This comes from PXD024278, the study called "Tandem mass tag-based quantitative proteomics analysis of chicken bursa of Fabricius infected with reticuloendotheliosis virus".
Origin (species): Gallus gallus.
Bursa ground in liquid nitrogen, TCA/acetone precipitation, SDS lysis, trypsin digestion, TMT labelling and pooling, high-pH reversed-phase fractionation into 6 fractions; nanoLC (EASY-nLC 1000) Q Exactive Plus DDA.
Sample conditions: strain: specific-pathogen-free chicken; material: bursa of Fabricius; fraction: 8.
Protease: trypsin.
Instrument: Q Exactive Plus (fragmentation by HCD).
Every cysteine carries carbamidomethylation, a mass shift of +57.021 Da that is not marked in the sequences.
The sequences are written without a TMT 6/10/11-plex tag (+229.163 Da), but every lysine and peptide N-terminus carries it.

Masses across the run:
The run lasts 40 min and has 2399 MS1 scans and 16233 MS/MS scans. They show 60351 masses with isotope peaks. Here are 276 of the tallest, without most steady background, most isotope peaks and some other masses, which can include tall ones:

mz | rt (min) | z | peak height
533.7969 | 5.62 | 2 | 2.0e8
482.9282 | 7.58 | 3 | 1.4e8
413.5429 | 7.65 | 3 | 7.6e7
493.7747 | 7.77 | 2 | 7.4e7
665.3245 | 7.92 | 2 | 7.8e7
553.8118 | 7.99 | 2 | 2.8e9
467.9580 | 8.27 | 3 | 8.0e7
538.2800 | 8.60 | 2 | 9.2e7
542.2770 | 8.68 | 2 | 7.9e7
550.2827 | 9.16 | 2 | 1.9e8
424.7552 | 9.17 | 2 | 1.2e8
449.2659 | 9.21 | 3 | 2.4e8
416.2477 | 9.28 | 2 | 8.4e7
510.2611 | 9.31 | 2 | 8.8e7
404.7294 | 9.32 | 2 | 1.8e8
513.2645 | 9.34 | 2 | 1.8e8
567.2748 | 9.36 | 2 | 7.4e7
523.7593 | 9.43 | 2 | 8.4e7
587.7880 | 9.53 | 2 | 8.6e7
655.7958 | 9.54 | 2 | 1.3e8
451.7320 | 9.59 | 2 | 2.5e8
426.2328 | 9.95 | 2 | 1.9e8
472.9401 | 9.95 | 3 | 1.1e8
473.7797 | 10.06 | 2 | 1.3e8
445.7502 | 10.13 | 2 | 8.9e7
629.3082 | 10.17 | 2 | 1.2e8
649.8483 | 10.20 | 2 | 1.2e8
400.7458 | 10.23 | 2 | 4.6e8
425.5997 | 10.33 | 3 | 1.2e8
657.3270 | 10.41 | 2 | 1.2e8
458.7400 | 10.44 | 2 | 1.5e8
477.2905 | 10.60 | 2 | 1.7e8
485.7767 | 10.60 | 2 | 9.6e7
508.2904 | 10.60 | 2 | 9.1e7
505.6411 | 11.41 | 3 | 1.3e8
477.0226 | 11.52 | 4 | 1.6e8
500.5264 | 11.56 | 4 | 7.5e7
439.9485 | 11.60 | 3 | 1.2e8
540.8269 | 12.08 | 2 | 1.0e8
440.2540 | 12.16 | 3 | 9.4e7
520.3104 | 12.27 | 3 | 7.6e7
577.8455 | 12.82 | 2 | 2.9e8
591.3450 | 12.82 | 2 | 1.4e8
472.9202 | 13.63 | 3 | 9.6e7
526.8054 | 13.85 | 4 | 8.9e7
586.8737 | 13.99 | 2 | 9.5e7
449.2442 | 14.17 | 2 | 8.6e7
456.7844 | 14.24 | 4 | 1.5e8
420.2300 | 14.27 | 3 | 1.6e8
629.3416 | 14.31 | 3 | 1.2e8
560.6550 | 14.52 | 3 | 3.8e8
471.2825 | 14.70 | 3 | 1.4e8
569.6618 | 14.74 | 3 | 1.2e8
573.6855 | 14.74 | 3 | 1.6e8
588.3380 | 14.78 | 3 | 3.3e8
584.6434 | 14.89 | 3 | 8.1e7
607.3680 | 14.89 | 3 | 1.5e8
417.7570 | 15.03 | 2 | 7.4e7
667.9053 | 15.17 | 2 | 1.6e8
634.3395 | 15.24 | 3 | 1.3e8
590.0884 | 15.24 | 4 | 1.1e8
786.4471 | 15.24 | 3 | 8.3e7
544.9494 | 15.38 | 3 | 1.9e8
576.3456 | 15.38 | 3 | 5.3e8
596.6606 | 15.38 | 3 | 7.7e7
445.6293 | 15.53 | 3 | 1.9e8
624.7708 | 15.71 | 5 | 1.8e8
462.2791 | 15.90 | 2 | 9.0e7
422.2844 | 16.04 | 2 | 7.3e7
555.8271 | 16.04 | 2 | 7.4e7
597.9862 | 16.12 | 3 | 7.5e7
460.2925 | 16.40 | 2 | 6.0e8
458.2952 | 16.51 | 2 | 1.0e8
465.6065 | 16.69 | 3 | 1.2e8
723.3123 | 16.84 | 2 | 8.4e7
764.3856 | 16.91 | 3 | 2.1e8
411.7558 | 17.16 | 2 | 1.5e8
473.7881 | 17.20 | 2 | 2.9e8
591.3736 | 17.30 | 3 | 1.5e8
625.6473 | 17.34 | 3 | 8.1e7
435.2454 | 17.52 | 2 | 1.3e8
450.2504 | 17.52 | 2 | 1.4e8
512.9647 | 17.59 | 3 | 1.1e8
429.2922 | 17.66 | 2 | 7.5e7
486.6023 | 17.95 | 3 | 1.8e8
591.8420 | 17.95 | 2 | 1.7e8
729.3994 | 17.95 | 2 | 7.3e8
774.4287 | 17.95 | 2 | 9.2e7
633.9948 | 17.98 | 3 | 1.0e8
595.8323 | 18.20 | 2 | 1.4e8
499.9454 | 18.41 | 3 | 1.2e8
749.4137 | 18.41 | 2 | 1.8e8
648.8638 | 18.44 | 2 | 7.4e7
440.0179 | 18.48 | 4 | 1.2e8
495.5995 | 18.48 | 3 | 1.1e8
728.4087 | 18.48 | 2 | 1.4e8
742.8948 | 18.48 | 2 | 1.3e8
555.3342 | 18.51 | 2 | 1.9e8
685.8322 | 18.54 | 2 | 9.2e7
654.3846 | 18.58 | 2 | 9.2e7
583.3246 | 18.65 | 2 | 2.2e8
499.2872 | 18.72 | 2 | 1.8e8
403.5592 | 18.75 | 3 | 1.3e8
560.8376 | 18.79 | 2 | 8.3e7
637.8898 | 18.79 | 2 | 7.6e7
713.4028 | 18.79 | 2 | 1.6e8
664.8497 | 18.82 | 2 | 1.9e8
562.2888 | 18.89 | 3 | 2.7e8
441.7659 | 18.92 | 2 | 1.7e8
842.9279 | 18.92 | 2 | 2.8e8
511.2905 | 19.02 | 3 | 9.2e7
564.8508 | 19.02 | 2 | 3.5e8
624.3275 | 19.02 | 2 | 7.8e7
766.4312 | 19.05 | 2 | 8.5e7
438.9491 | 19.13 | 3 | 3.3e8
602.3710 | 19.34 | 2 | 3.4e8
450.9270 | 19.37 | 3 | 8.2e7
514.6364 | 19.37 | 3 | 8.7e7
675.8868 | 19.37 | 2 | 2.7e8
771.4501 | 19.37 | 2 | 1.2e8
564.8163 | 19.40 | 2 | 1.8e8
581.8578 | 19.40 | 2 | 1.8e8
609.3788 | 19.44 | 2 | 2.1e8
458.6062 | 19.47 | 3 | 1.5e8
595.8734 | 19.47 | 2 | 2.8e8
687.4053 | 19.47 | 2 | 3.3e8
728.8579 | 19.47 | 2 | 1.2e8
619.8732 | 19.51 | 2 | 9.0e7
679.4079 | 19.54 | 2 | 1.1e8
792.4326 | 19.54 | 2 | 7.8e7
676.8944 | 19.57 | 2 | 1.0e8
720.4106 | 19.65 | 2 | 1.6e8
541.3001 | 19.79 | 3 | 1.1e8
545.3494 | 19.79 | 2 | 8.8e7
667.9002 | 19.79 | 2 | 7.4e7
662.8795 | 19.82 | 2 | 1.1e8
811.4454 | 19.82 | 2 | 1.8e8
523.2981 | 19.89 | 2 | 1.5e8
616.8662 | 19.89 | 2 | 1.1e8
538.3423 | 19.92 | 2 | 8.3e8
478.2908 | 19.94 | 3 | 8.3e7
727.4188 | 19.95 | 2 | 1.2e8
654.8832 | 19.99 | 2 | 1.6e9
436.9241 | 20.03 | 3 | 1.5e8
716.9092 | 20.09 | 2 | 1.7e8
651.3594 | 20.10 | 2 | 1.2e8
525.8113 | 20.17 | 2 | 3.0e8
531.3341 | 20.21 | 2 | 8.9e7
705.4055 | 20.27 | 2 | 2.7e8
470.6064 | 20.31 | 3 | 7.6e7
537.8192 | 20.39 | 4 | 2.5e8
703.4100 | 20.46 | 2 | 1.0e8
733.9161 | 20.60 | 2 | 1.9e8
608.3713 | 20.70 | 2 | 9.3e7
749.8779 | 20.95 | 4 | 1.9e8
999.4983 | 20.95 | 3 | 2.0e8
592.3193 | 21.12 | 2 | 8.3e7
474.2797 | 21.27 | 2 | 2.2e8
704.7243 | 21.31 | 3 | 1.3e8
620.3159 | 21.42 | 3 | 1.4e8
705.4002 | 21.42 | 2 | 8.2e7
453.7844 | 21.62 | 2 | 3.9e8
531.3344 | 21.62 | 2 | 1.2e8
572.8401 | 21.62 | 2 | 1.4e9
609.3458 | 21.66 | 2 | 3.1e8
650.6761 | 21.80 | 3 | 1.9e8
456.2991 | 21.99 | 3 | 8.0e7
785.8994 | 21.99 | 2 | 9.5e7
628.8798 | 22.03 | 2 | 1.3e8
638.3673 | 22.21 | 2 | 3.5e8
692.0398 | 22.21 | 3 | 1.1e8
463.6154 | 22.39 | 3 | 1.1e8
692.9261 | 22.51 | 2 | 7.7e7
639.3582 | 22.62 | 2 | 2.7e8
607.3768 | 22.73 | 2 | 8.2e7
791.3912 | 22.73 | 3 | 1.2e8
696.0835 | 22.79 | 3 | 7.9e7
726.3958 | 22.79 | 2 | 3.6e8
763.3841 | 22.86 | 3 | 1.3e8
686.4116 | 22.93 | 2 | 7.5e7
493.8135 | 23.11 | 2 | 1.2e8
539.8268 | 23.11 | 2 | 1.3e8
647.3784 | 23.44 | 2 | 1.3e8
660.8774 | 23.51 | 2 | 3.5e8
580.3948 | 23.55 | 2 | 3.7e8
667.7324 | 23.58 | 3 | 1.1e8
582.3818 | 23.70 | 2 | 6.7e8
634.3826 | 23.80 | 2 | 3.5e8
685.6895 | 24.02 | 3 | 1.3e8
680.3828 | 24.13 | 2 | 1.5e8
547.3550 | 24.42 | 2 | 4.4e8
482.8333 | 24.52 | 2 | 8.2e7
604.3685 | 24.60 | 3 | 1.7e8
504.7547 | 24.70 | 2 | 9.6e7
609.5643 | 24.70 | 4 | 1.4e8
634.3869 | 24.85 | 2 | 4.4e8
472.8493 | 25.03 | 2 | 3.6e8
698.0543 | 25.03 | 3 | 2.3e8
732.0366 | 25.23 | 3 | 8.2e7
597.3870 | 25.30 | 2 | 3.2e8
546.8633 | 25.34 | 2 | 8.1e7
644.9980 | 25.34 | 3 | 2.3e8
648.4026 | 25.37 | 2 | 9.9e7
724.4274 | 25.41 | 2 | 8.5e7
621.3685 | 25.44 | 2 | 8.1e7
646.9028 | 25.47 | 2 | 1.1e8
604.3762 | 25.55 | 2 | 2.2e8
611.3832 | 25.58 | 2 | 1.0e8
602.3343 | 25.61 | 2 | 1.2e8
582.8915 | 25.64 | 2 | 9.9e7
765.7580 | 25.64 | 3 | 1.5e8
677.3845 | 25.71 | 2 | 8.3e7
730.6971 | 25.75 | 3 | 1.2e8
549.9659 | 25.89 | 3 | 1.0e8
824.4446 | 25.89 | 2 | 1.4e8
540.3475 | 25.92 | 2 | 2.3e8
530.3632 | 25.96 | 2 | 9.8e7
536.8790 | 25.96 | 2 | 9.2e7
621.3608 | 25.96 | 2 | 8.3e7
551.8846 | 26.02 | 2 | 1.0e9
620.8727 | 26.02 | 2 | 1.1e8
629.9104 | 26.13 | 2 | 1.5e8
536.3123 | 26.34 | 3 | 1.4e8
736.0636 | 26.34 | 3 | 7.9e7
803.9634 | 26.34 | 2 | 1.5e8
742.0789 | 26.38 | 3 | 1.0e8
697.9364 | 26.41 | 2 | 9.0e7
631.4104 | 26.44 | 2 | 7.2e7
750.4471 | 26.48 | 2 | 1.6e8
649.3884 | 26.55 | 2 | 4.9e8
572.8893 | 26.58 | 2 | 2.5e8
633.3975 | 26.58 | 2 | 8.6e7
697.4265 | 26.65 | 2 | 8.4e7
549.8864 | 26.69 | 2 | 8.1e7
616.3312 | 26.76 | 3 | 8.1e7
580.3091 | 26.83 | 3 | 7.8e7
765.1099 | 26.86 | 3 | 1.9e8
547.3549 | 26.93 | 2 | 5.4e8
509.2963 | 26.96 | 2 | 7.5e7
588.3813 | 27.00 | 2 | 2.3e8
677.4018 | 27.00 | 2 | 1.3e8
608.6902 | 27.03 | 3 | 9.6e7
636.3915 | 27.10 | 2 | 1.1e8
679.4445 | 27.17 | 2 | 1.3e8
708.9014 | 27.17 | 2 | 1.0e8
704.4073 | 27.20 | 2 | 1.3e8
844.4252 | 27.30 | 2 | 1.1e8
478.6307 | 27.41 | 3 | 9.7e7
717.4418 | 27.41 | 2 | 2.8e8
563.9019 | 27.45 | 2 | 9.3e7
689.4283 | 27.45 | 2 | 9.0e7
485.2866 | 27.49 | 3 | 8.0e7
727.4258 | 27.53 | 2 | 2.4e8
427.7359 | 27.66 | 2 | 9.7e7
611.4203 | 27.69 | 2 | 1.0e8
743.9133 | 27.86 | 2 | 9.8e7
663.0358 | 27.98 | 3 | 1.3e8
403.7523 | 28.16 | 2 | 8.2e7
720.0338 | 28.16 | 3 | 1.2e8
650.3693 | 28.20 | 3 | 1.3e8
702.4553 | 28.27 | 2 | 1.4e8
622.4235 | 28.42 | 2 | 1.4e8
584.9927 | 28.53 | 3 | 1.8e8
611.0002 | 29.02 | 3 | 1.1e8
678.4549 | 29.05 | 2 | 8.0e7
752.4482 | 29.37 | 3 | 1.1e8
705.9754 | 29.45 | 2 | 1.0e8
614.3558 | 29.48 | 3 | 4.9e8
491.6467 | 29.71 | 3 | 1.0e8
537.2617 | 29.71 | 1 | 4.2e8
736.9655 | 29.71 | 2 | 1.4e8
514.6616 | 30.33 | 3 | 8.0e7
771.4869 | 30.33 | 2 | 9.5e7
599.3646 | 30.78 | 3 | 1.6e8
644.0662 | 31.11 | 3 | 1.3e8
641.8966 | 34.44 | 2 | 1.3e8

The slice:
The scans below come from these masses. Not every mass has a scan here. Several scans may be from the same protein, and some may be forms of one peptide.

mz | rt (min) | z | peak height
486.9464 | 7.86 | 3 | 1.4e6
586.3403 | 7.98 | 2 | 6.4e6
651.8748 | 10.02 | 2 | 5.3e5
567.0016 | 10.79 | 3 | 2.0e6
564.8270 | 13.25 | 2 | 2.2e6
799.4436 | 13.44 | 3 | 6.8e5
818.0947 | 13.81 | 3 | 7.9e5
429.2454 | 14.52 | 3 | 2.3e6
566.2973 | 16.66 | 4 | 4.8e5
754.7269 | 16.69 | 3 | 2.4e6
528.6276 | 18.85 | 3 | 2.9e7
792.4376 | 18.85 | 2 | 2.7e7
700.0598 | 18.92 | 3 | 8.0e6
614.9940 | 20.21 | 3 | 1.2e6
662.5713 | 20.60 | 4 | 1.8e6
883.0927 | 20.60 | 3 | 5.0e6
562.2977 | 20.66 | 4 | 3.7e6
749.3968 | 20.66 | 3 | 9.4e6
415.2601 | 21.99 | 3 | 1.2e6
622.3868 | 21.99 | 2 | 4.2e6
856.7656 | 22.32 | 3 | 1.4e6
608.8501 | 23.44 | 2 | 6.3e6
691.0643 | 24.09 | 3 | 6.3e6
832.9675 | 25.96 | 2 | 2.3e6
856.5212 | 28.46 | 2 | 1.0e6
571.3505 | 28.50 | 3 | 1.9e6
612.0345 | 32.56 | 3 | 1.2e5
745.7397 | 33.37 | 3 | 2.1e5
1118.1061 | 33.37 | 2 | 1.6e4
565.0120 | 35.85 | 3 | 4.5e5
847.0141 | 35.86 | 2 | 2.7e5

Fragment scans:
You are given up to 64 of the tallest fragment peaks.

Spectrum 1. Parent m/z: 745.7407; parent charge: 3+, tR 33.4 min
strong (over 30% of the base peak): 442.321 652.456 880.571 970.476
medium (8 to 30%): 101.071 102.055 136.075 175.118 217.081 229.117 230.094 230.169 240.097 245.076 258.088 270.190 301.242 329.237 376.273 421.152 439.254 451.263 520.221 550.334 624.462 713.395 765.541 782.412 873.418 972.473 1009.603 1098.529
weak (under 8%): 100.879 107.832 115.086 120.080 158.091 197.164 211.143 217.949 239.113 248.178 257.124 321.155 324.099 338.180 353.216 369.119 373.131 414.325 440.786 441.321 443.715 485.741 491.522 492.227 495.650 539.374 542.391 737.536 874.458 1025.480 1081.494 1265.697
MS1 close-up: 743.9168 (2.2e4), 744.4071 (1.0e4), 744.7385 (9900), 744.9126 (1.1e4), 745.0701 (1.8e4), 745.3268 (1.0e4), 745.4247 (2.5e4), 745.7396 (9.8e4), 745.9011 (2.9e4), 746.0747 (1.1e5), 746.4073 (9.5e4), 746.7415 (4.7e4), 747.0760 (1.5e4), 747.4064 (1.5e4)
Peak assignments: 101.071 immonium Q, 102.055 immonium E, 136.075 immonium Y, 158.091 y1-NH3, 175.118 y1, 211.143 int(LP), 217.081 int(DE-CO), 229.117 int(LD), 230.094 int(PC-CO), 230.169 tag ion, 245.076 int(DE), 257.124 int(QQ), 258.088 int(PC), 301.242 a1, 321.155 y2-NH3, 324.099 int(CY), 329.237 b1, 338.180 y2, 373.131 int(DEQ), 414.325 a2, 421.152 int(PCY), 439.254 int(PLLD), 442.321 b2, 451.263 y3, 485.741 y7++, 520.221 int(PCYV), 539.374 b3, 550.334 y4, 624.462 a4, 652.456 b4, 713.395 y5, 765.541 b5, 873.418 y6, 880.571 b6, 970.476 y7, 1009.603 b7, 1081.494 y8-NH3, 1098.529 y8
Best match: VLPLLDEQQPCYVLYR
Certainty: almost certain

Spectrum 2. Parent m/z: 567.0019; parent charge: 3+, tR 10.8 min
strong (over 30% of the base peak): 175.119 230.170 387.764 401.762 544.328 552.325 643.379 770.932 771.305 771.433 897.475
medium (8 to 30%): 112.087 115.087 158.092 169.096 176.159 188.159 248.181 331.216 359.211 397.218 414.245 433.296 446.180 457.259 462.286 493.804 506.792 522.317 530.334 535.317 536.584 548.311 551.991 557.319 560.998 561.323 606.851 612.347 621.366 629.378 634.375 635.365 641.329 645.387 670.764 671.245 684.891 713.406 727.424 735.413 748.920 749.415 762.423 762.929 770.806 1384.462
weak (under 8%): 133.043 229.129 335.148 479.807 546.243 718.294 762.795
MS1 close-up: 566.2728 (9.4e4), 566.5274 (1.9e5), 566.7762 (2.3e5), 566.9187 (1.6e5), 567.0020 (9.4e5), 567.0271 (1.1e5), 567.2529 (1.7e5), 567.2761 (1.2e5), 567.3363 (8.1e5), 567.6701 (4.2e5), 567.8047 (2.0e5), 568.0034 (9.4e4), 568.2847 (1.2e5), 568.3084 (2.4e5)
Peak assignments: 112.087 immonium R-NH3, 158.092 y1-NH3, 175.119 y1, 229.129 y2-NH3, 230.170 tag ion, 331.216 b1, 397.218 y4-NH3, 401.762 b3++, 414.245 y4, 493.804 b5++, 535.317 b6-H2O++, 544.328 b6++, 560.998 p-H2O+++, 561.323 p-NH3+++, 612.347 y6, 634.375 b8-H2O++, 643.379 b8++, 684.891 y11++, 727.424 b10++, 897.475 y9
Best match: TNKPSTPTPAAR
Certainty: almost certain

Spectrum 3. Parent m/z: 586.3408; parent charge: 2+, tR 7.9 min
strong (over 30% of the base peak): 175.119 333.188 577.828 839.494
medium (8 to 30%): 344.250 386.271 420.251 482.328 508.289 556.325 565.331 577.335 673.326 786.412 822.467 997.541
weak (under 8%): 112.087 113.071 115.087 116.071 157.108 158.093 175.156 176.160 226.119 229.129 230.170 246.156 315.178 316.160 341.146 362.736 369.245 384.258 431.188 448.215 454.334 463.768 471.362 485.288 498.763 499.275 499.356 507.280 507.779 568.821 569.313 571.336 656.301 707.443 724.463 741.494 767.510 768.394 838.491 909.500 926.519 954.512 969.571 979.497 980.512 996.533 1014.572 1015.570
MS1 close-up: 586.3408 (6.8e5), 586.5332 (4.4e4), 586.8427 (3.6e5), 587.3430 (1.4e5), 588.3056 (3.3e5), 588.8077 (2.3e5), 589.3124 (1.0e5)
Peak assignments: 112.087 immonium R-NH3, 157.108 y1-H2O, 158.093 y1-NH3, 175.119 y1, 226.119 int(PQ), 229.129 y2-NH3, 230.170 tag ion, 246.156 y2, 315.178 y3-H2O, 316.160 y3-NH3, 333.188 y3, 341.146 int(PQD), 362.736 b4++, 386.271 b1, 420.251 b5++, 431.188 y4-NH3, 448.215 y4, 463.768 b6++, 471.362 a2, 482.328 b2-NH3, 499.356 b2, 577.335 p-H2O++, 577.828 p-NH3++, 656.301 y6-NH3, 673.326 y6, 707.443 b4-NH3, 724.463 b4, 768.394 y7-H2O, 786.412 y7, 822.467 b5-NH3, 839.494 b5, 909.500 b6-NH3, 926.519 b6
Best match: RIPQDSAR
Certainty: almost certain

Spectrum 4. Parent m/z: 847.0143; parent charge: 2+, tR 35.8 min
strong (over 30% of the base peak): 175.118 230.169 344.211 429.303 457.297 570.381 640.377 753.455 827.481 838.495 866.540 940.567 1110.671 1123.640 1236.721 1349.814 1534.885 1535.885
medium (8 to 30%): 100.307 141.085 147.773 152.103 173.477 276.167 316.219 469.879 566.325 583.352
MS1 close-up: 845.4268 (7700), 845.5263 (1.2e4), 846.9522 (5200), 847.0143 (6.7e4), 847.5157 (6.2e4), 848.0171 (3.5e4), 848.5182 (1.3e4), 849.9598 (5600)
Peak assignments: 175.118 y1, 230.169 tag ion, 276.167 y2, 316.219 a1, 344.211 b1, 429.303 a2, 457.297 b2, 566.325 y5-NH3, 570.381 b3, 583.352 y5, 640.377 y6, 753.455 y7, 827.481 b5, 838.495 p-NH3++, 866.540 y8, 940.567 b6, 1110.671 b8, 1123.640 y10, 1236.721 y11, 1349.814 y12
Best match: NILQELLGPPITR
Certainty: almost certain

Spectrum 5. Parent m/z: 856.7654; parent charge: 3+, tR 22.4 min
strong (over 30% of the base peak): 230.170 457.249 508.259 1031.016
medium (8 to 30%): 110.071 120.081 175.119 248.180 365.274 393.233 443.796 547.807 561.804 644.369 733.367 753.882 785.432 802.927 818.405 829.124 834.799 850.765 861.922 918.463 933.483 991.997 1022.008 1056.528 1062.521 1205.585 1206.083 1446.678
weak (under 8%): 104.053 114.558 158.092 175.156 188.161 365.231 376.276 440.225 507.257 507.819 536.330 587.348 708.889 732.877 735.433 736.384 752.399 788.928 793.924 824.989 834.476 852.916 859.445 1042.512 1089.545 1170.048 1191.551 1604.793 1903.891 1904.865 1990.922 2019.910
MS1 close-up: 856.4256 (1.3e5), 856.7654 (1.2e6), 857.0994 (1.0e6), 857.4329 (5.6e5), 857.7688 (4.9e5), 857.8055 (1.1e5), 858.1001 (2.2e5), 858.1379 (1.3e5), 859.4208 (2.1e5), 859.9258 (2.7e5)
Peak assignments: 120.081 immonium F, 158.092 y1-NH3, 175.119 y1, 230.170 tag ion, 393.233 b1, 440.225 y5-NH3, 457.249 y5, 508.259 b2, 561.804 b5++, 733.367 y7, 753.882 b9++, 818.405 b10++, 850.765 p-H2O+++, 852.916 b11-H2O++, 861.922 b11++, 918.463 b12++, 933.483 y9, 991.997 b13++, 1022.008 y17-H2O++, 1031.016 y17++, 1056.528 b14++, 1062.521 y10, 1191.551 y11, 1446.678 y14
Best match: YDPCKPSAEESIFEPAGGR
Certainty: almost certain

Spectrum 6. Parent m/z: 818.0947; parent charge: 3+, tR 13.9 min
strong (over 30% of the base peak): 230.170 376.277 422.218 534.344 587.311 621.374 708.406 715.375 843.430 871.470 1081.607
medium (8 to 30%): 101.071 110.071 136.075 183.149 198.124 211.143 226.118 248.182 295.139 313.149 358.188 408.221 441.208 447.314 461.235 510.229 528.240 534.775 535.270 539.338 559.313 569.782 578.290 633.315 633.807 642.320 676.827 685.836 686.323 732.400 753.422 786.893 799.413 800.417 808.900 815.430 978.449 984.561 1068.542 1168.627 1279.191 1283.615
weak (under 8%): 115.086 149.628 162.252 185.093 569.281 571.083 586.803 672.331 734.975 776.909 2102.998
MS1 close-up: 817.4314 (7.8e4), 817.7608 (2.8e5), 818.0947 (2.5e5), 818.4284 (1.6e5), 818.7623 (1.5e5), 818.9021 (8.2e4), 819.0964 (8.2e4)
Peak assignments: 101.071 immonium Q, 110.071 immonium H, 136.075 immonium Y, 183.149 int(PI-CO), 185.093 int(SP), 198.124 int(QP-CO), 211.143 int(PI), 226.118 int(QP), 230.170 tag ion, 295.139 int(PQS-H2O), 313.149 int(PQS), 358.188 b4++, 376.277 y1, 422.218 b5++, 441.208 int(QPQS), 447.314 y2, 461.235 int(SPIY), 528.240 int(PQSQS), 534.344 y3, 534.775 b7++, 559.313 a3, 569.281 b8-H2O++, 569.782 b8-NH3++, 578.290 b8++, 587.311 b3, 621.374 y4, 633.315 b9-H2O++, 633.807 b9-NH3++, 642.320 b9++, 676.827 b10-H2O++, 685.836 b10++, 708.406 y5, 715.375 b4, 815.430 a5, 843.430 b5, 871.470 y6, 984.561 y7, 1068.542 b7, 1081.607 y8, 1168.627 y9, 1283.615 b9
Best match: YGHQQPQSQSPIYSSSAK picked at isotope +1
Certainty: almost certain

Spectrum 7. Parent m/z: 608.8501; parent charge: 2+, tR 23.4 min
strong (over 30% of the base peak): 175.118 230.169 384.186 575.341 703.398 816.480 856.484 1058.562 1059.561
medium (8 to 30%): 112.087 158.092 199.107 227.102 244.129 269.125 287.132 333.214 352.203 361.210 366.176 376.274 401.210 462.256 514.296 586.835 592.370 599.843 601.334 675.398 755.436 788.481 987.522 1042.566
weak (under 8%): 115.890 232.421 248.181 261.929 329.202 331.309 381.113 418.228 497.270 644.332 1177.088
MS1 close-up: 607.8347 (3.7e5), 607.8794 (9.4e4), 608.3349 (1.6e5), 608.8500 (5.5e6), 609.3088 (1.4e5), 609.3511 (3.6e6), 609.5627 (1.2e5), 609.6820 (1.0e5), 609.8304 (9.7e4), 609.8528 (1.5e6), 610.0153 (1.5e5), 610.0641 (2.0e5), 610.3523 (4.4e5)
Peak assignments: 112.087 immonium R-NH3, 158.092 y1-NH3, 175.118 y1, 199.107 int(PE-CO), 227.102 int(PE), 230.169 tag ion, 287.132 y2-NH3, 333.214 a1, 361.210 b1, 384.186 y3-NH3, 401.210 y3, 462.256 b2, 497.270 y4-NH3, 514.296 y4, 575.341 b3, 599.843 p-H2O++, 675.398 a4, 703.398 b4, 755.436 y6, 788.481 a5, 816.480 b5, 856.484 y7, 1042.566 b7
Best match: MTLQLPER
Certainty: almost certain

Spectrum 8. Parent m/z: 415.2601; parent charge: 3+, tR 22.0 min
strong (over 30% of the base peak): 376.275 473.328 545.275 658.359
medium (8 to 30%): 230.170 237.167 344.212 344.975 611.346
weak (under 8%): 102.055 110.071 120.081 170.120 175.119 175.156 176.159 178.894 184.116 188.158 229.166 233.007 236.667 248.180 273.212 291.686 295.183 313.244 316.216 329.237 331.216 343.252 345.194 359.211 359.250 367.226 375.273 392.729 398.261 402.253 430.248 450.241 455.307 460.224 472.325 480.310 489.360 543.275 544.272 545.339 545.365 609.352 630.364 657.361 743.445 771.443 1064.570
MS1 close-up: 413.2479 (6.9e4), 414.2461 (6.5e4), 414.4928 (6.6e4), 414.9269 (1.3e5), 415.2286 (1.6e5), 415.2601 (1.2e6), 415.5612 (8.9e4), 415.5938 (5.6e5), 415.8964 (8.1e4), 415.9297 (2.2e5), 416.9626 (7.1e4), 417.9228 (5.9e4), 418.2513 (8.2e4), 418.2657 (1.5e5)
Peak assignments: 102.055 immonium E, 230.170 tag ion, 237.167 y2++, 331.216 a1, 359.211 b1, 359.250 y1-NH3, 376.275 y1, 402.253 a2, 430.248 b2, 473.328 y2, 545.275 b3, 630.364 a4, 658.359 b4, 743.445 a5, 771.443 b5
Best match: EADLIPK
Certainty: almost certain

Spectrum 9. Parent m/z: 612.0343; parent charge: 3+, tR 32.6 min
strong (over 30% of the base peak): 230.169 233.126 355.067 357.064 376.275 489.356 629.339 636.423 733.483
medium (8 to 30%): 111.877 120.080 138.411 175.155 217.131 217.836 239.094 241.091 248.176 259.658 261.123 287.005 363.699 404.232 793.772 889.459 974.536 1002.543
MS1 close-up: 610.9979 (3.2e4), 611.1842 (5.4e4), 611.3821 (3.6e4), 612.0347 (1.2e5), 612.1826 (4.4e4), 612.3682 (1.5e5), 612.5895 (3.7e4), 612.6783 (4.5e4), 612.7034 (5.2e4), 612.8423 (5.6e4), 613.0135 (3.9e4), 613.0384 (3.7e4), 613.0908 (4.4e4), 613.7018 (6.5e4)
Peak assignments: 120.080 immonium F, 230.169 tag ion, 233.126 int(PY-CO), 261.123 int(PY), 376.275 y1, 404.232 b2, 489.356 y2, 629.339 b4, 636.423 y3, 733.483 y4, 889.459 b6, 1002.543 b7
Best match: SSPQPYLVPFLK
Certainty: almost certain

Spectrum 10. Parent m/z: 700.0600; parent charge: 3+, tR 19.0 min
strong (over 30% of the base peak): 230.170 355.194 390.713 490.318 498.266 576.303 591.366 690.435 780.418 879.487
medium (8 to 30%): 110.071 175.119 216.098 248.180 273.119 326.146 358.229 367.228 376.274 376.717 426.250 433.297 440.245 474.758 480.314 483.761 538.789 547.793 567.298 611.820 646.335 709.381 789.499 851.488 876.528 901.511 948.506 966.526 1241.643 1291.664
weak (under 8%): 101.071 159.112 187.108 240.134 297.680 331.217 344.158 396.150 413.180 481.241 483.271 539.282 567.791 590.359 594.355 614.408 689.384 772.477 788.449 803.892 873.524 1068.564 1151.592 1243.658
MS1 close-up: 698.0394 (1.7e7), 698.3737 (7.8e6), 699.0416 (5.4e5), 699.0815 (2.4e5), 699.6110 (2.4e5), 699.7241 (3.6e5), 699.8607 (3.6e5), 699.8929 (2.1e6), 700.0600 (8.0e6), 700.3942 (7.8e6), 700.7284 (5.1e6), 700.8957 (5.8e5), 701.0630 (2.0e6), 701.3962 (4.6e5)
Peak assignments: 101.071 immonium Q, 110.071 immonium H, 159.112 int(VS-CO), 187.108 int(VS), 216.098 int(SQ), 230.170 tag ion, 273.119 int(SQG), 297.680 b3++, 344.158 int(SQGA), 355.194 b4++, 367.228 b1, 376.274 y1, 390.713 b5++, 433.297 y2, 440.245 b6++, 474.758 b7-H2O++, 480.314 b2, 483.761 b7++, 490.318 y3, 538.789 b8-H2O++, 539.282 b8-NH3++, 547.793 b8++, 567.298 b9-H2O++, 567.791 b9-NH3++, 576.303 b9++, 591.366 y4, 594.355 b3, 611.820 b10++, 646.335 b11-H2O++, 690.435 y5, 709.381 b4, 772.477 y6-NH3, 780.418 b5, 789.499 y6, 851.488 a6, 876.528 y7, 879.487 b6, 948.506 b7-H2O, 966.526 b7, 1151.592 b9, 1291.664 b11-H2O
Best match: HINDAVSQGASVVTGGK
Certainty: almost certain

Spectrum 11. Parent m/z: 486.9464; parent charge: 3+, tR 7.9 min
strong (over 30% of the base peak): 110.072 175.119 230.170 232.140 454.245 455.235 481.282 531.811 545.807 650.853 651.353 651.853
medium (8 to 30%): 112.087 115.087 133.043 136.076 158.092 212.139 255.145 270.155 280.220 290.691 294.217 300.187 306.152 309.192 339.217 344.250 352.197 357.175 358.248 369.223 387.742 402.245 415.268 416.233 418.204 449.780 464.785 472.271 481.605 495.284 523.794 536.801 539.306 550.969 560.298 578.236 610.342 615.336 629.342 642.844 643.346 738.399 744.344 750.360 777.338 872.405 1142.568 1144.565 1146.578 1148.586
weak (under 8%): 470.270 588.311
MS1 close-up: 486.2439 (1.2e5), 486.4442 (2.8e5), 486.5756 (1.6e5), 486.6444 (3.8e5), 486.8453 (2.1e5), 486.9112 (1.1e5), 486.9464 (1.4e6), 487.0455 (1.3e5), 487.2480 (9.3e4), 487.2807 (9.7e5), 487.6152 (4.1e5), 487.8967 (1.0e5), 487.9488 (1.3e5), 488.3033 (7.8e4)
Peak assignments: 112.087 immonium R-NH3, 133.043 immonium C(cam), 158.092 y1-NH3, 175.119 y1, 230.170 tag ion, 255.145 y2-NH3, 294.217 b1++, 352.197 y3-NH3, 358.248 b2++, 369.223 y3, 415.268 b3++, 470.270 y4, 495.284 b4++, 536.801 b5-H2O++, 545.807 b5++, 744.344 y6, 872.405 y7
Best match: KQNCTPPR
Certainty: almost certain

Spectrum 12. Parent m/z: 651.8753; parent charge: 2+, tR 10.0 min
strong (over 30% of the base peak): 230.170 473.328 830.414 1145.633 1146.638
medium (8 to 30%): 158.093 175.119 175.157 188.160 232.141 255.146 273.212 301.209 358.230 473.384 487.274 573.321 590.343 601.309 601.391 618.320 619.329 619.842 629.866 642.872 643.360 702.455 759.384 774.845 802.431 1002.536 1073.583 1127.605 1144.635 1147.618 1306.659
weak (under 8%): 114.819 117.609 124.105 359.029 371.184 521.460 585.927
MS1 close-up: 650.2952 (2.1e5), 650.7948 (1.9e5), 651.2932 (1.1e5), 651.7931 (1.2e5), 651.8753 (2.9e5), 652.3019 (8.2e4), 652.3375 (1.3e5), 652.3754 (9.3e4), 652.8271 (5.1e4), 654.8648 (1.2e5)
Peak assignments: 230.170 tag ion, 273.212 a1, 301.209 b1, 358.230 b2, 473.328 y2, 487.274 b3, 573.321 a4, 601.309 b4, 601.391 y4, 642.872 p-H2O++, 643.360 p-NH3++, 759.384 b6, 802.431 a7, 830.414 b7, 1002.536 y8
Best match: AGENTGAPK
Certainty: highly likely

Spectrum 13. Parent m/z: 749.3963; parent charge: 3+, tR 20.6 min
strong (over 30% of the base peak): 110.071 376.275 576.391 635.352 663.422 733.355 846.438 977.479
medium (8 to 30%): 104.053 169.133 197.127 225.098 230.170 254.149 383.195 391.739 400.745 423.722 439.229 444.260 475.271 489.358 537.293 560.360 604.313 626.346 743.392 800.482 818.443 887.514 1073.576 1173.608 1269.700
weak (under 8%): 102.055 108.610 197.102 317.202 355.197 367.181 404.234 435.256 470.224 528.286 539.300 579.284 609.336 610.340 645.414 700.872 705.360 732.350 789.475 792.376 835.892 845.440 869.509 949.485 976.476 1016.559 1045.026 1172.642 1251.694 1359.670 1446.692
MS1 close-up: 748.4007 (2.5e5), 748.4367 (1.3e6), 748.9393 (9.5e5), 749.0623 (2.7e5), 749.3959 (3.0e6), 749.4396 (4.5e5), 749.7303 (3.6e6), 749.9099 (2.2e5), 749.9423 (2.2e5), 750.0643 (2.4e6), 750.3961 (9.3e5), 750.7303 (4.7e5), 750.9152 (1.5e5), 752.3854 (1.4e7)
Peak assignments: 102.055 immonium E, 104.053 immonium M, 110.071 immonium H, 169.133 int(PV-CO), 197.102 int(SH-CO), 197.127 int(PV), 225.098 int(SH), 230.170 tag ion, 254.149 int(PVG), 317.202 b1, 376.275 y1, 383.195 int(PVGE), 391.739 y5-H2O++, 400.745 y5++, 404.234 b2, 435.256 y6-H2O++, 444.260 y6++, 470.224 int(PVGES), 475.271 b3, 489.358 y2, 528.286 y8-H2O++, 537.293 y8++, 576.391 y3, 604.313 b4, 626.346 y10-H2O++, 635.352 y10++, 645.414 y4-H2O, 663.422 y4, 700.872 y11++, 705.360 a5, 733.355 b5, 743.392 p-H2O+++, 792.376 b13++, 800.482 y5, 818.443 a6, 835.892 b14++, 846.438 b6, 869.509 y6-H2O, 887.514 y6, 949.485 a7, 977.479 b7, 1016.559 y7, 1073.576 y8, 1172.642 y9, 1173.608 b9, 1251.694 y10-H2O, 1269.700 y10, 1359.670 b11, 1446.692 b12
Best match: SSAEELMPVGESHSSLK
Certainty: almost certain

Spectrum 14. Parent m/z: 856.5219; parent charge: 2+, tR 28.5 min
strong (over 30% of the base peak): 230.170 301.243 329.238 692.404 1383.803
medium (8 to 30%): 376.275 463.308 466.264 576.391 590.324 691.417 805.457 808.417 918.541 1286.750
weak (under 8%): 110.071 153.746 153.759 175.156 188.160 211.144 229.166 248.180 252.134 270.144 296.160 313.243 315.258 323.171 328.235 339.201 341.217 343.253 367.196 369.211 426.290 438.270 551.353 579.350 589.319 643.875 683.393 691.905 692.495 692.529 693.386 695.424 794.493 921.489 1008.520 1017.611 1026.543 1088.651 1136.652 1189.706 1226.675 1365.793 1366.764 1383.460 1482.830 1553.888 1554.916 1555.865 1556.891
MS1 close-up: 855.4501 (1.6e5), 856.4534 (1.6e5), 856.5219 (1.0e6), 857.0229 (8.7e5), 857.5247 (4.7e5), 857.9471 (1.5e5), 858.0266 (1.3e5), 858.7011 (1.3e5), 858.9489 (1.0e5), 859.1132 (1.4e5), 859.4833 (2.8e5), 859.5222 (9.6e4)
Peak assignments: 230.170 tag ion, 252.134 int(PTA-H2O), 270.144 int(PTA), 296.160 int(PPT), 301.243 a1, 329.238 b1, 367.196 int(PPTA), 369.211 int(PTAV), 376.275 y1, 426.290 b2, 463.308 y2, 466.264 int(PPTAV), 576.391 y3, 579.350 int(PPTAVL), 643.875 y10++, 683.393 y11-H2O++, 691.417 y4, 692.404 y11++, 695.424 b5, 794.493 b6, 805.457 y5, 918.541 y6, 1017.611 y7, 1088.651 y8, 1136.652 b9, 1189.706 y9, 1286.750 y10, 1365.793 y11-H2O, 1366.764 y11-NH3, 1383.803 y11
Best match: VPPTAVLNDISK
Certainty: almost certain

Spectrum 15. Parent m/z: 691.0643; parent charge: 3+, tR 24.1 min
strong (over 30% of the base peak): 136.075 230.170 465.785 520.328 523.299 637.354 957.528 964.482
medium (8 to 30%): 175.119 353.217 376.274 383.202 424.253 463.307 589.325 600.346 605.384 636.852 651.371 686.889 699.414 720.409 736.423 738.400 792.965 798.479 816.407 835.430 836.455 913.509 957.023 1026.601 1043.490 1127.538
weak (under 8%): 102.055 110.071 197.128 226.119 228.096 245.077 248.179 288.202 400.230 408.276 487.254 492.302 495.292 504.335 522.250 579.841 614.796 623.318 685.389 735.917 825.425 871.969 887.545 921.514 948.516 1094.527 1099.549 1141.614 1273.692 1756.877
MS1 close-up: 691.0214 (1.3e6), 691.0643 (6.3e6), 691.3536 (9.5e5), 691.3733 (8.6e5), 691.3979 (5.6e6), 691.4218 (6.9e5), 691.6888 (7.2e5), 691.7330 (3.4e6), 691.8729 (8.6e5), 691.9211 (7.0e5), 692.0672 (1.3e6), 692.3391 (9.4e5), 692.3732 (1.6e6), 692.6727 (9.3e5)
Peak assignments: 102.055 immonium E, 175.119 y1, 226.119 int(PQ), 230.170 tag ion, 245.077 int(ED), 383.202 y3-NH3, 400.230 y3, 408.276 b3++, 465.785 b4++, 523.299 b5++, 579.841 b6++, 600.346 y5, 637.354 b7++, 685.389 p-NH3+++, 686.889 b8++, 699.414 y6, 736.423 b9++, 792.965 b10++, 798.479 y7, 871.969 y13++, 913.509 y8, 1026.601 y9, 1141.614 y10, 1273.692 b7
Best match: VKEDDLDVVLSPQR
Certainty: almost certain

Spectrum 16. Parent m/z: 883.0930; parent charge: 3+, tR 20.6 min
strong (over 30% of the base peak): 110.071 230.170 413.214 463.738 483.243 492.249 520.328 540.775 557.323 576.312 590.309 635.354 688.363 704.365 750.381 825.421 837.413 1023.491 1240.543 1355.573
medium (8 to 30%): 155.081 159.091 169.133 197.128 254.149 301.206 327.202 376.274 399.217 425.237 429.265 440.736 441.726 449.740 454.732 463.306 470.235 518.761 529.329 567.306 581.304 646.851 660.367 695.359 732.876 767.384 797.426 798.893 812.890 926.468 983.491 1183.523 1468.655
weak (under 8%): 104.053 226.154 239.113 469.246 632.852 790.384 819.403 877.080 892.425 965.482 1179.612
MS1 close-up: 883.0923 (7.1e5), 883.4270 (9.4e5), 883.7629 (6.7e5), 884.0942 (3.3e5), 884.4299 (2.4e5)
Peak assignments: 104.053 immonium M, 110.071 immonium H, 155.081 int(GP), 159.091 immonium W, 169.133 int(PV-CO), 197.128 int(PV), 230.170 tag ion, 239.113 int(HT), 254.149 int(GPV), 301.206 b1, 376.274 y1, 413.214 b5++, 425.237 int(PVLD), 429.265 b2, 454.732 b6-H2O++, 463.306 y2, 463.738 b6++, 483.243 b7-H2O++, 492.249 b7++, 520.328 y3, 529.329 a3, 540.775 b8++, 557.323 b3, 581.304 b9-H2O++, 590.309 b9++, 635.354 y4, 646.851 b10++, 660.367 a4, 688.363 b4, 695.359 b11-H2O++, 704.365 b11++, 732.876 b12++, 750.381 y5, 797.426 a5, 812.890 b13++, 819.403 y6-H2O, 825.421 b5, 837.413 y6, 877.080 p-H2O+++, 926.468 b6, 965.482 b7-H2O, 983.491 b7, 1023.491 y7, 1179.612 b9, 1183.523 y8, 1240.543 y9, 1355.573 y10, 1468.655 y11
Best match: AQQMHTGPVLDGCWSDDGSK
Certainty: almost certain

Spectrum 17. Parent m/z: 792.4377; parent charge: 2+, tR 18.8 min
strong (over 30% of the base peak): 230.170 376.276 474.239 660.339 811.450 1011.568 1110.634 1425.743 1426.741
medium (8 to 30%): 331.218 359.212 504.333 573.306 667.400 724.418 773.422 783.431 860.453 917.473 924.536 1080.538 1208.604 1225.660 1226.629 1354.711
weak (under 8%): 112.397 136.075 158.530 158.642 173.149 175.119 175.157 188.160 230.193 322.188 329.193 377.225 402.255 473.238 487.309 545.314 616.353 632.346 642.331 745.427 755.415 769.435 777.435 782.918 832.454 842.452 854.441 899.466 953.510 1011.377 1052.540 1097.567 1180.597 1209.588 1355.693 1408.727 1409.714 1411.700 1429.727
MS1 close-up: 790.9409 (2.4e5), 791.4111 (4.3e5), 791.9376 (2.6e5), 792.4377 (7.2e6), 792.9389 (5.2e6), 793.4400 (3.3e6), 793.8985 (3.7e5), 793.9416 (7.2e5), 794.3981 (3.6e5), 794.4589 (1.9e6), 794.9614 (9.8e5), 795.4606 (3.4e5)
Peak assignments: 136.075 immonium Y, 230.170 tag ion, 331.218 a1, 359.212 b1, 376.276 y1, 474.239 b2, 487.309 y2-NH3, 504.333 y2, 545.314 a3, 573.306 b3, 632.346 a4, 642.331 b4-H2O, 660.339 b4, 667.400 y3, 724.418 y4, 745.427 a5, 755.415 b5-H2O, 773.422 b5, 783.431 p-H2O++, 811.450 y5, 832.454 a6, 842.452 b6-H2O, 860.453 b6, 899.466 b7-H2O, 917.473 b7, 924.536 y6, 1011.568 y7, 1052.540 a8, 1080.538 b8, 1110.634 y8, 1180.597 a9, 1208.604 b9, 1225.660 y9
Best match: EDVSLSGYQK
Certainty: almost certain

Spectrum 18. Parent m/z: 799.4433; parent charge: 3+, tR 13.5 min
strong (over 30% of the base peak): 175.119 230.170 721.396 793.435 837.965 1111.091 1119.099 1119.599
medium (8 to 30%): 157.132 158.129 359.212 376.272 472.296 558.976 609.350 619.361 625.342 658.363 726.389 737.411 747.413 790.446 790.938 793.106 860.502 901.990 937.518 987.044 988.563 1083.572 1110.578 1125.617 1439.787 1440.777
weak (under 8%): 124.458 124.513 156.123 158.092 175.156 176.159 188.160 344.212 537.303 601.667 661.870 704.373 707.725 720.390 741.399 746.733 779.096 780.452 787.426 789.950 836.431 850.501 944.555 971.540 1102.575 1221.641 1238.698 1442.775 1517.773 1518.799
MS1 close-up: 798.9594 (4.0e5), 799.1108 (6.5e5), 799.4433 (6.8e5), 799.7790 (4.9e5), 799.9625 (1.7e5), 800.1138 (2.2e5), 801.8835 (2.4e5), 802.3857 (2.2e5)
Peak assignments: 158.092 y1-NH3, 175.119 y1, 230.170 tag ion, 344.212 b1, 537.303 b5++, 661.870 y9++, 704.373 y6-NH3, 721.396 y6, 726.389 y10++, 780.452 b7++, 793.106 p-H2O+++, 793.435 p-NH3+++, 836.431 y7, 837.965 b8++, 901.990 b9++, 937.518 b10++, 944.555 b4, 987.044 b11++, 1102.575 b13-NH3++, 1111.091 b13++
Best match: NNKEEKEDQAVFTR picked at isotope +1
Certainty: almost certain

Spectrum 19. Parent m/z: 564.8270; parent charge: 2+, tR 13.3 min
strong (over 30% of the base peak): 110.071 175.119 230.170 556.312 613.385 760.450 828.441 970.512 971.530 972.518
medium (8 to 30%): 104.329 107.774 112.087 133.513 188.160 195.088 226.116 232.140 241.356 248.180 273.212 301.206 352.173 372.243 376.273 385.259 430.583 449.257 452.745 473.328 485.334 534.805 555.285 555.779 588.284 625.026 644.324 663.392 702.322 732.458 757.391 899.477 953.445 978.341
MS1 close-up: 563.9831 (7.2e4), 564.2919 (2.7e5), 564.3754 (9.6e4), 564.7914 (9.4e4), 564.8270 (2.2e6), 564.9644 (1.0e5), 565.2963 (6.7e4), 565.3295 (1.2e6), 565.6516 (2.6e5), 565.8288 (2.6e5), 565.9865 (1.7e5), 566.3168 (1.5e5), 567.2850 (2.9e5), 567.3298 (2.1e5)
Peak assignments: 110.071 immonium H, 112.087 immonium R-NH3, 175.119 y1, 195.088 int(HG), 230.170 tag ion, 232.140 y2, 273.212 a1, 301.206 b1, 352.173 y3-NH3, 372.243 b2, 449.257 b7++, 556.312 p-NH3++, 613.385 b5, 644.324 y6, 732.458 a6, 760.450 b6, 828.441 y8
Best match: AAIGAFHGR
Certainty: almost certain

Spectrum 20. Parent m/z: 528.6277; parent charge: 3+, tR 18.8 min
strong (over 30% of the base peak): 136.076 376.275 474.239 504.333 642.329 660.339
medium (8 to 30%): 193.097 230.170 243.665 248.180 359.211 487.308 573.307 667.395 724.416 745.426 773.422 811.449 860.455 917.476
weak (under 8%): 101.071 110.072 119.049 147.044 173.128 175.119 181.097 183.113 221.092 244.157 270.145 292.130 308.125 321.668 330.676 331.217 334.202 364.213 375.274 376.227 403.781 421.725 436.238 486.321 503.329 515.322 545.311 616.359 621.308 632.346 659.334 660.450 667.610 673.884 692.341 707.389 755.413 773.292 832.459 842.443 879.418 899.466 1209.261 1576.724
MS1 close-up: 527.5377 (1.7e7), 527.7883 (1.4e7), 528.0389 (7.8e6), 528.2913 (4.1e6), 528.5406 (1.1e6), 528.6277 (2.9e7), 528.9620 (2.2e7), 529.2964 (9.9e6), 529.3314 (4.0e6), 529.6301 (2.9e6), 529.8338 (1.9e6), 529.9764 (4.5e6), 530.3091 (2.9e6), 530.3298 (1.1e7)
Same neutral mass as scan 17, in a different charge state and at about the same time. The peaks in common include that scan's b5, b6, b7, y1, y2, y3, y4 and y5.
Peak assignments: 101.071 immonium Q, 136.076 immonium Y, 193.097 int(GY-CO), 221.092 int(GY), 230.170 tag ion, 244.157 y2-NH3++, 292.130 int(YQ), 308.125 int(SGY), 331.217 a1, 334.202 y3++, 359.211 b1, 376.275 y1, 474.239 b2, 486.321 y2-H2O, 487.308 y2-NH3, 504.333 y2, 545.311 a3, 573.307 b3, 632.346 a4, 642.329 b4-H2O, 660.339 b4, 667.395 y3, 707.389 y4-NH3, 724.416 y4, 745.426 a5, 755.413 b5-H2O, 773.422 b5, 811.449 y5, 832.459 a6, 842.443 b6-H2O, 860.455 b6, 899.466 b7-H2O, 917.476 b7
Best match: EDVSLSGYQK
Certainty: almost certain

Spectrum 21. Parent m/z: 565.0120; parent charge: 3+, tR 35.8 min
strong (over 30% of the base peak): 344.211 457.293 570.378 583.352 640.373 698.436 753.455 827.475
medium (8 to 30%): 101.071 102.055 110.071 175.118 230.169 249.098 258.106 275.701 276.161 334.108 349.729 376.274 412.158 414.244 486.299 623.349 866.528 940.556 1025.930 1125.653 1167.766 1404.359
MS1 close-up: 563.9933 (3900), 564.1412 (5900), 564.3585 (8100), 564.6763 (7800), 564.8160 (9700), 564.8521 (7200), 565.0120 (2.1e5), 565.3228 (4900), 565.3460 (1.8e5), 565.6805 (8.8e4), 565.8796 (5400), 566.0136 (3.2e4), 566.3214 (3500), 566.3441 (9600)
The same neutral mass as scan 4, in a different charge state and at about the same time. The peaks in common include that scan's b5, b6, y1, y2, y5, y6, y7 and y8.
Peak assignments: 101.071 immonium Q, 102.055 immonium E, 175.118 y1, 230.169 tag ion, 258.106 int(QE), 276.161 y2, 344.211 b1, 457.293 b2, 486.299 y4, 570.378 b3, 583.352 y5, 623.349 y6-NH3, 640.373 y6, 698.436 b4, 753.455 y7, 827.475 b5, 866.528 y8, 940.556 b6
Best match: NILQELLGPPITR
Certainty: almost certain

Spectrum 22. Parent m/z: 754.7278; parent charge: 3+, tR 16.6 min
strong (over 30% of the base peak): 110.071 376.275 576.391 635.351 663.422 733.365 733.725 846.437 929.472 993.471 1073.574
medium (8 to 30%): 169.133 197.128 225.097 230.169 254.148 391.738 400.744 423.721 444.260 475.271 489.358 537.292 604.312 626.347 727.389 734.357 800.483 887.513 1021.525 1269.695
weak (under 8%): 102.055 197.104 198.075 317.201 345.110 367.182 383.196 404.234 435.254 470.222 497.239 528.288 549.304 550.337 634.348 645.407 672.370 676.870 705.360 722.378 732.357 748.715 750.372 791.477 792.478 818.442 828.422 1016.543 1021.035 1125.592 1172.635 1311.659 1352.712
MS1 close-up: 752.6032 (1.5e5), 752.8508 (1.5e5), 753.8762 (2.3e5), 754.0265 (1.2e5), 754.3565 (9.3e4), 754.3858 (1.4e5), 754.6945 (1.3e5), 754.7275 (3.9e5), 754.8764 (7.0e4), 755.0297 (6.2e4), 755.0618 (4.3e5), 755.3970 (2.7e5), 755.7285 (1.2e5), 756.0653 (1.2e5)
Against scan 13, this peptide measures about 15.99 Da heavier. Shared peaks include that scan's y5++, y6, y6++, y8, y8++, y9, y10 and y10++. Moved by the same mass: scan 13's b7 to 993.471.
Peak assignments: 102.055 immonium E, 110.071 immonium H, 169.133 int(PV-CO), 197.104 int(SH-CO), 197.128 int(PV), 225.097 int(SH), 230.169 tag ion, 254.148 int(PVG), 317.201 b1, 376.275 y1, 391.738 y5-H2O++, 400.744 y5++, 404.234 b2, 435.254 y6-H2O++, 444.260 y6++, 470.222 int(PVGES), 475.271 b3, 489.358 y2, 528.288 y8-H2O++, 537.292 y8++, 576.391 y3, 604.312 b4, 626.347 y10-H2O++, 635.351 y10++, 645.407 y4-H2O, 663.422 y4, 748.715 p-H2O+++, 800.483 y5, 818.442 a6, 828.422 b6-H2O, 846.437 b6, 887.513 y6, 929.472 b7-CH4SO, 993.471 b7, 1073.574 y8, 1125.592 b9-CH4SO, 1172.635 y9, 1269.695 y10, 1311.659 b11-CH4SO
Best match: SSAEELM(ox)PVGESHSSLK
Certainty: almost certain

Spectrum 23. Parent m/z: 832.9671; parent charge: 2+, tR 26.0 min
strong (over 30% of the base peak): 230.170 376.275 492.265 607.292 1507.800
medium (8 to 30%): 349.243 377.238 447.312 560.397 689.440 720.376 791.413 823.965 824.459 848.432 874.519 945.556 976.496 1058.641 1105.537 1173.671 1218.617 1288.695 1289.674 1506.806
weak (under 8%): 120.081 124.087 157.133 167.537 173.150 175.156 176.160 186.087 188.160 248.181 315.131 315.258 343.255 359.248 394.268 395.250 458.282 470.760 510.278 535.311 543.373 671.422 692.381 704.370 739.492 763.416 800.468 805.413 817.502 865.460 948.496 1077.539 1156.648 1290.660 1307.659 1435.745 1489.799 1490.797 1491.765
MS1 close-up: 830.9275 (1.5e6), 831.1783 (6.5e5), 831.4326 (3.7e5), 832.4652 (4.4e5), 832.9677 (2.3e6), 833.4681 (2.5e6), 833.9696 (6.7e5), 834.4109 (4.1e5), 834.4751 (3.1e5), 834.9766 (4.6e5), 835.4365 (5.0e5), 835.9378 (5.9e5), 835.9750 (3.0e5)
Peak assignments: 120.081 immonium F, 186.087 int(GQ), 230.170 tag ion, 315.131 int(GQE), 349.243 a1, 359.248 y1-NH3, 376.275 y1, 377.238 b1, 447.312 y2, 492.265 b2, 543.373 y3-NH3, 560.397 y3, 607.292 b3, 689.440 y4, 692.381 a4, 720.376 b4, 763.416 a5, 791.413 b5, 800.468 y5-NH3, 817.502 y5, 823.965 p-H2O++, 824.459 p-NH3++, 848.432 b6, 874.519 y6, 945.556 y7, 948.496 a7, 976.496 b7, 1058.641 y8, 1077.539 a8, 1105.537 b8, 1156.648 y9-NH3, 1173.671 y9, 1218.617 b9, 1288.695 y10
Best match: FDDIAGQELAK
Certainty: almost certain

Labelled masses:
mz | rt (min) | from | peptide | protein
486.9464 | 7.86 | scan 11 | KQNCTPPR | ADAR
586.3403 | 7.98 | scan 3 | RIPQDSAR | TWF2
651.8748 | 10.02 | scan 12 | AGENTGAPK | PRRC2C
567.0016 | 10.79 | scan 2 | TNKPSTPTPAAR | SPAST
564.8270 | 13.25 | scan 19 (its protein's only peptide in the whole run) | AAIGAFHGR | SLC15A4 (rests on one peptide)
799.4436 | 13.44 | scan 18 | NNKEEKEDQAVFTR picked at isotope +1 | PRRC2C
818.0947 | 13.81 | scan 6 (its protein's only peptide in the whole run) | YGHQQPQSQSPIYSSSAK picked at isotope +1 | PXN (rests on one peptide)
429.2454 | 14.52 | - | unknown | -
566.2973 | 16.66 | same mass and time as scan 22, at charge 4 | SSAEELM(ox)PVGESHSSLK | PRRC2C
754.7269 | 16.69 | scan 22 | SSAEELM(ox)PVGESHSSLK | PRRC2C
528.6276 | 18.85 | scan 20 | EDVSLSGYQK | TWF2
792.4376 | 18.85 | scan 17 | EDVSLSGYQK | TWF2
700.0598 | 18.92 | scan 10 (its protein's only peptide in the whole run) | HINDAVSQGASVVTGGK | ALDH5A1 (rests on one peptide)
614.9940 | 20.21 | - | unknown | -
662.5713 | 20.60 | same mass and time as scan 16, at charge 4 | AQQMHTGPVLDGCWSDDGSK | RAE1
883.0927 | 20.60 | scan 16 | AQQMHTGPVLDGCWSDDGSK | RAE1
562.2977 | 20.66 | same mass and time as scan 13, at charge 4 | SSAEELMPVGESHSSLK | PRRC2C
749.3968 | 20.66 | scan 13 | SSAEELMPVGESHSSLK | PRRC2C
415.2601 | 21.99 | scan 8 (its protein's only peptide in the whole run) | EADLIPK | FAM21C (rests on one peptide)
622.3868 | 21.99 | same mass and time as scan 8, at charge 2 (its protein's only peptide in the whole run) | EADLIPK | FAM21C (rests on one peptide)
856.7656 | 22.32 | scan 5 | YDPCKPSAEESIFEPAGGR | ADAR
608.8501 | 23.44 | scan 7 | MTLQLPER | RAE1
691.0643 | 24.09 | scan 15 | VKEDDLDVVLSPQR | EIF4ENIF1
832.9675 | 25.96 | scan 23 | FDDIAGQELAK | SPAST
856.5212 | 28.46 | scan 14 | VPPTAVLNDISK | PRRC2C
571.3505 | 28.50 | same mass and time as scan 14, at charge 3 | VPPTAVLNDISK | PRRC2C
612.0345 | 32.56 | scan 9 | SSPQPYLVPFLK | TAF4
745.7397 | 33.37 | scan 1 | VLPLLDEQQPCYVLYR | TWF2
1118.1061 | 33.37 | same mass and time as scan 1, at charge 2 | VLPLLDEQQPCYVLYR | TWF2
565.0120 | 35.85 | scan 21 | NILQELLGPPITR | EIF4ENIF1
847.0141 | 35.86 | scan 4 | NILQELLGPPITR | EIF4ENIF1

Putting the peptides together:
- Scans 1, 3, 17 and 20: 3 peptides of Twinfilin-2 (TWF2, Q5ZM35). These scans cover residues 57-72, 127-136 and 228-235 of its 349 residues.
- Scans 2 and 23: 2 peptides of Spastin (SPAST, Q5ZK92). These scans cover residues 295-306 and 338-348 of its 613 residues.
- Scans 4, 15 and 21: 2 peptides of Eukaryotic translation initiation factor 4E nuclear import factor 1 (EIF4ENIF1, A0A8V0ZTU2). These scans cover residues 125-138 and 547-559 of its 1002 residues.
- Scans 5 and 11: 2 peptides of Adenosine deaminase RNA specific (ADAR, A0A8V1AB28). These scans cover residues 283-290 and 855-873 of its 1153 residues.
- Scans 7 and 16: 2 peptides of Rae1 protein homolog (RAE1, A0A8V0YXB8). These scans cover residues 142-161 and 226-233 of its 429 residues.
- Scans 12, 13, 14, 18 and 22: 4 peptides of Flavin containing dimethylaniline monoxygenase 4 (PRRC2C, A0A8V0YP40). These scans cover residues 612-625, 904-920, 1556-1564 and 1835-1846 of its 2661 residues.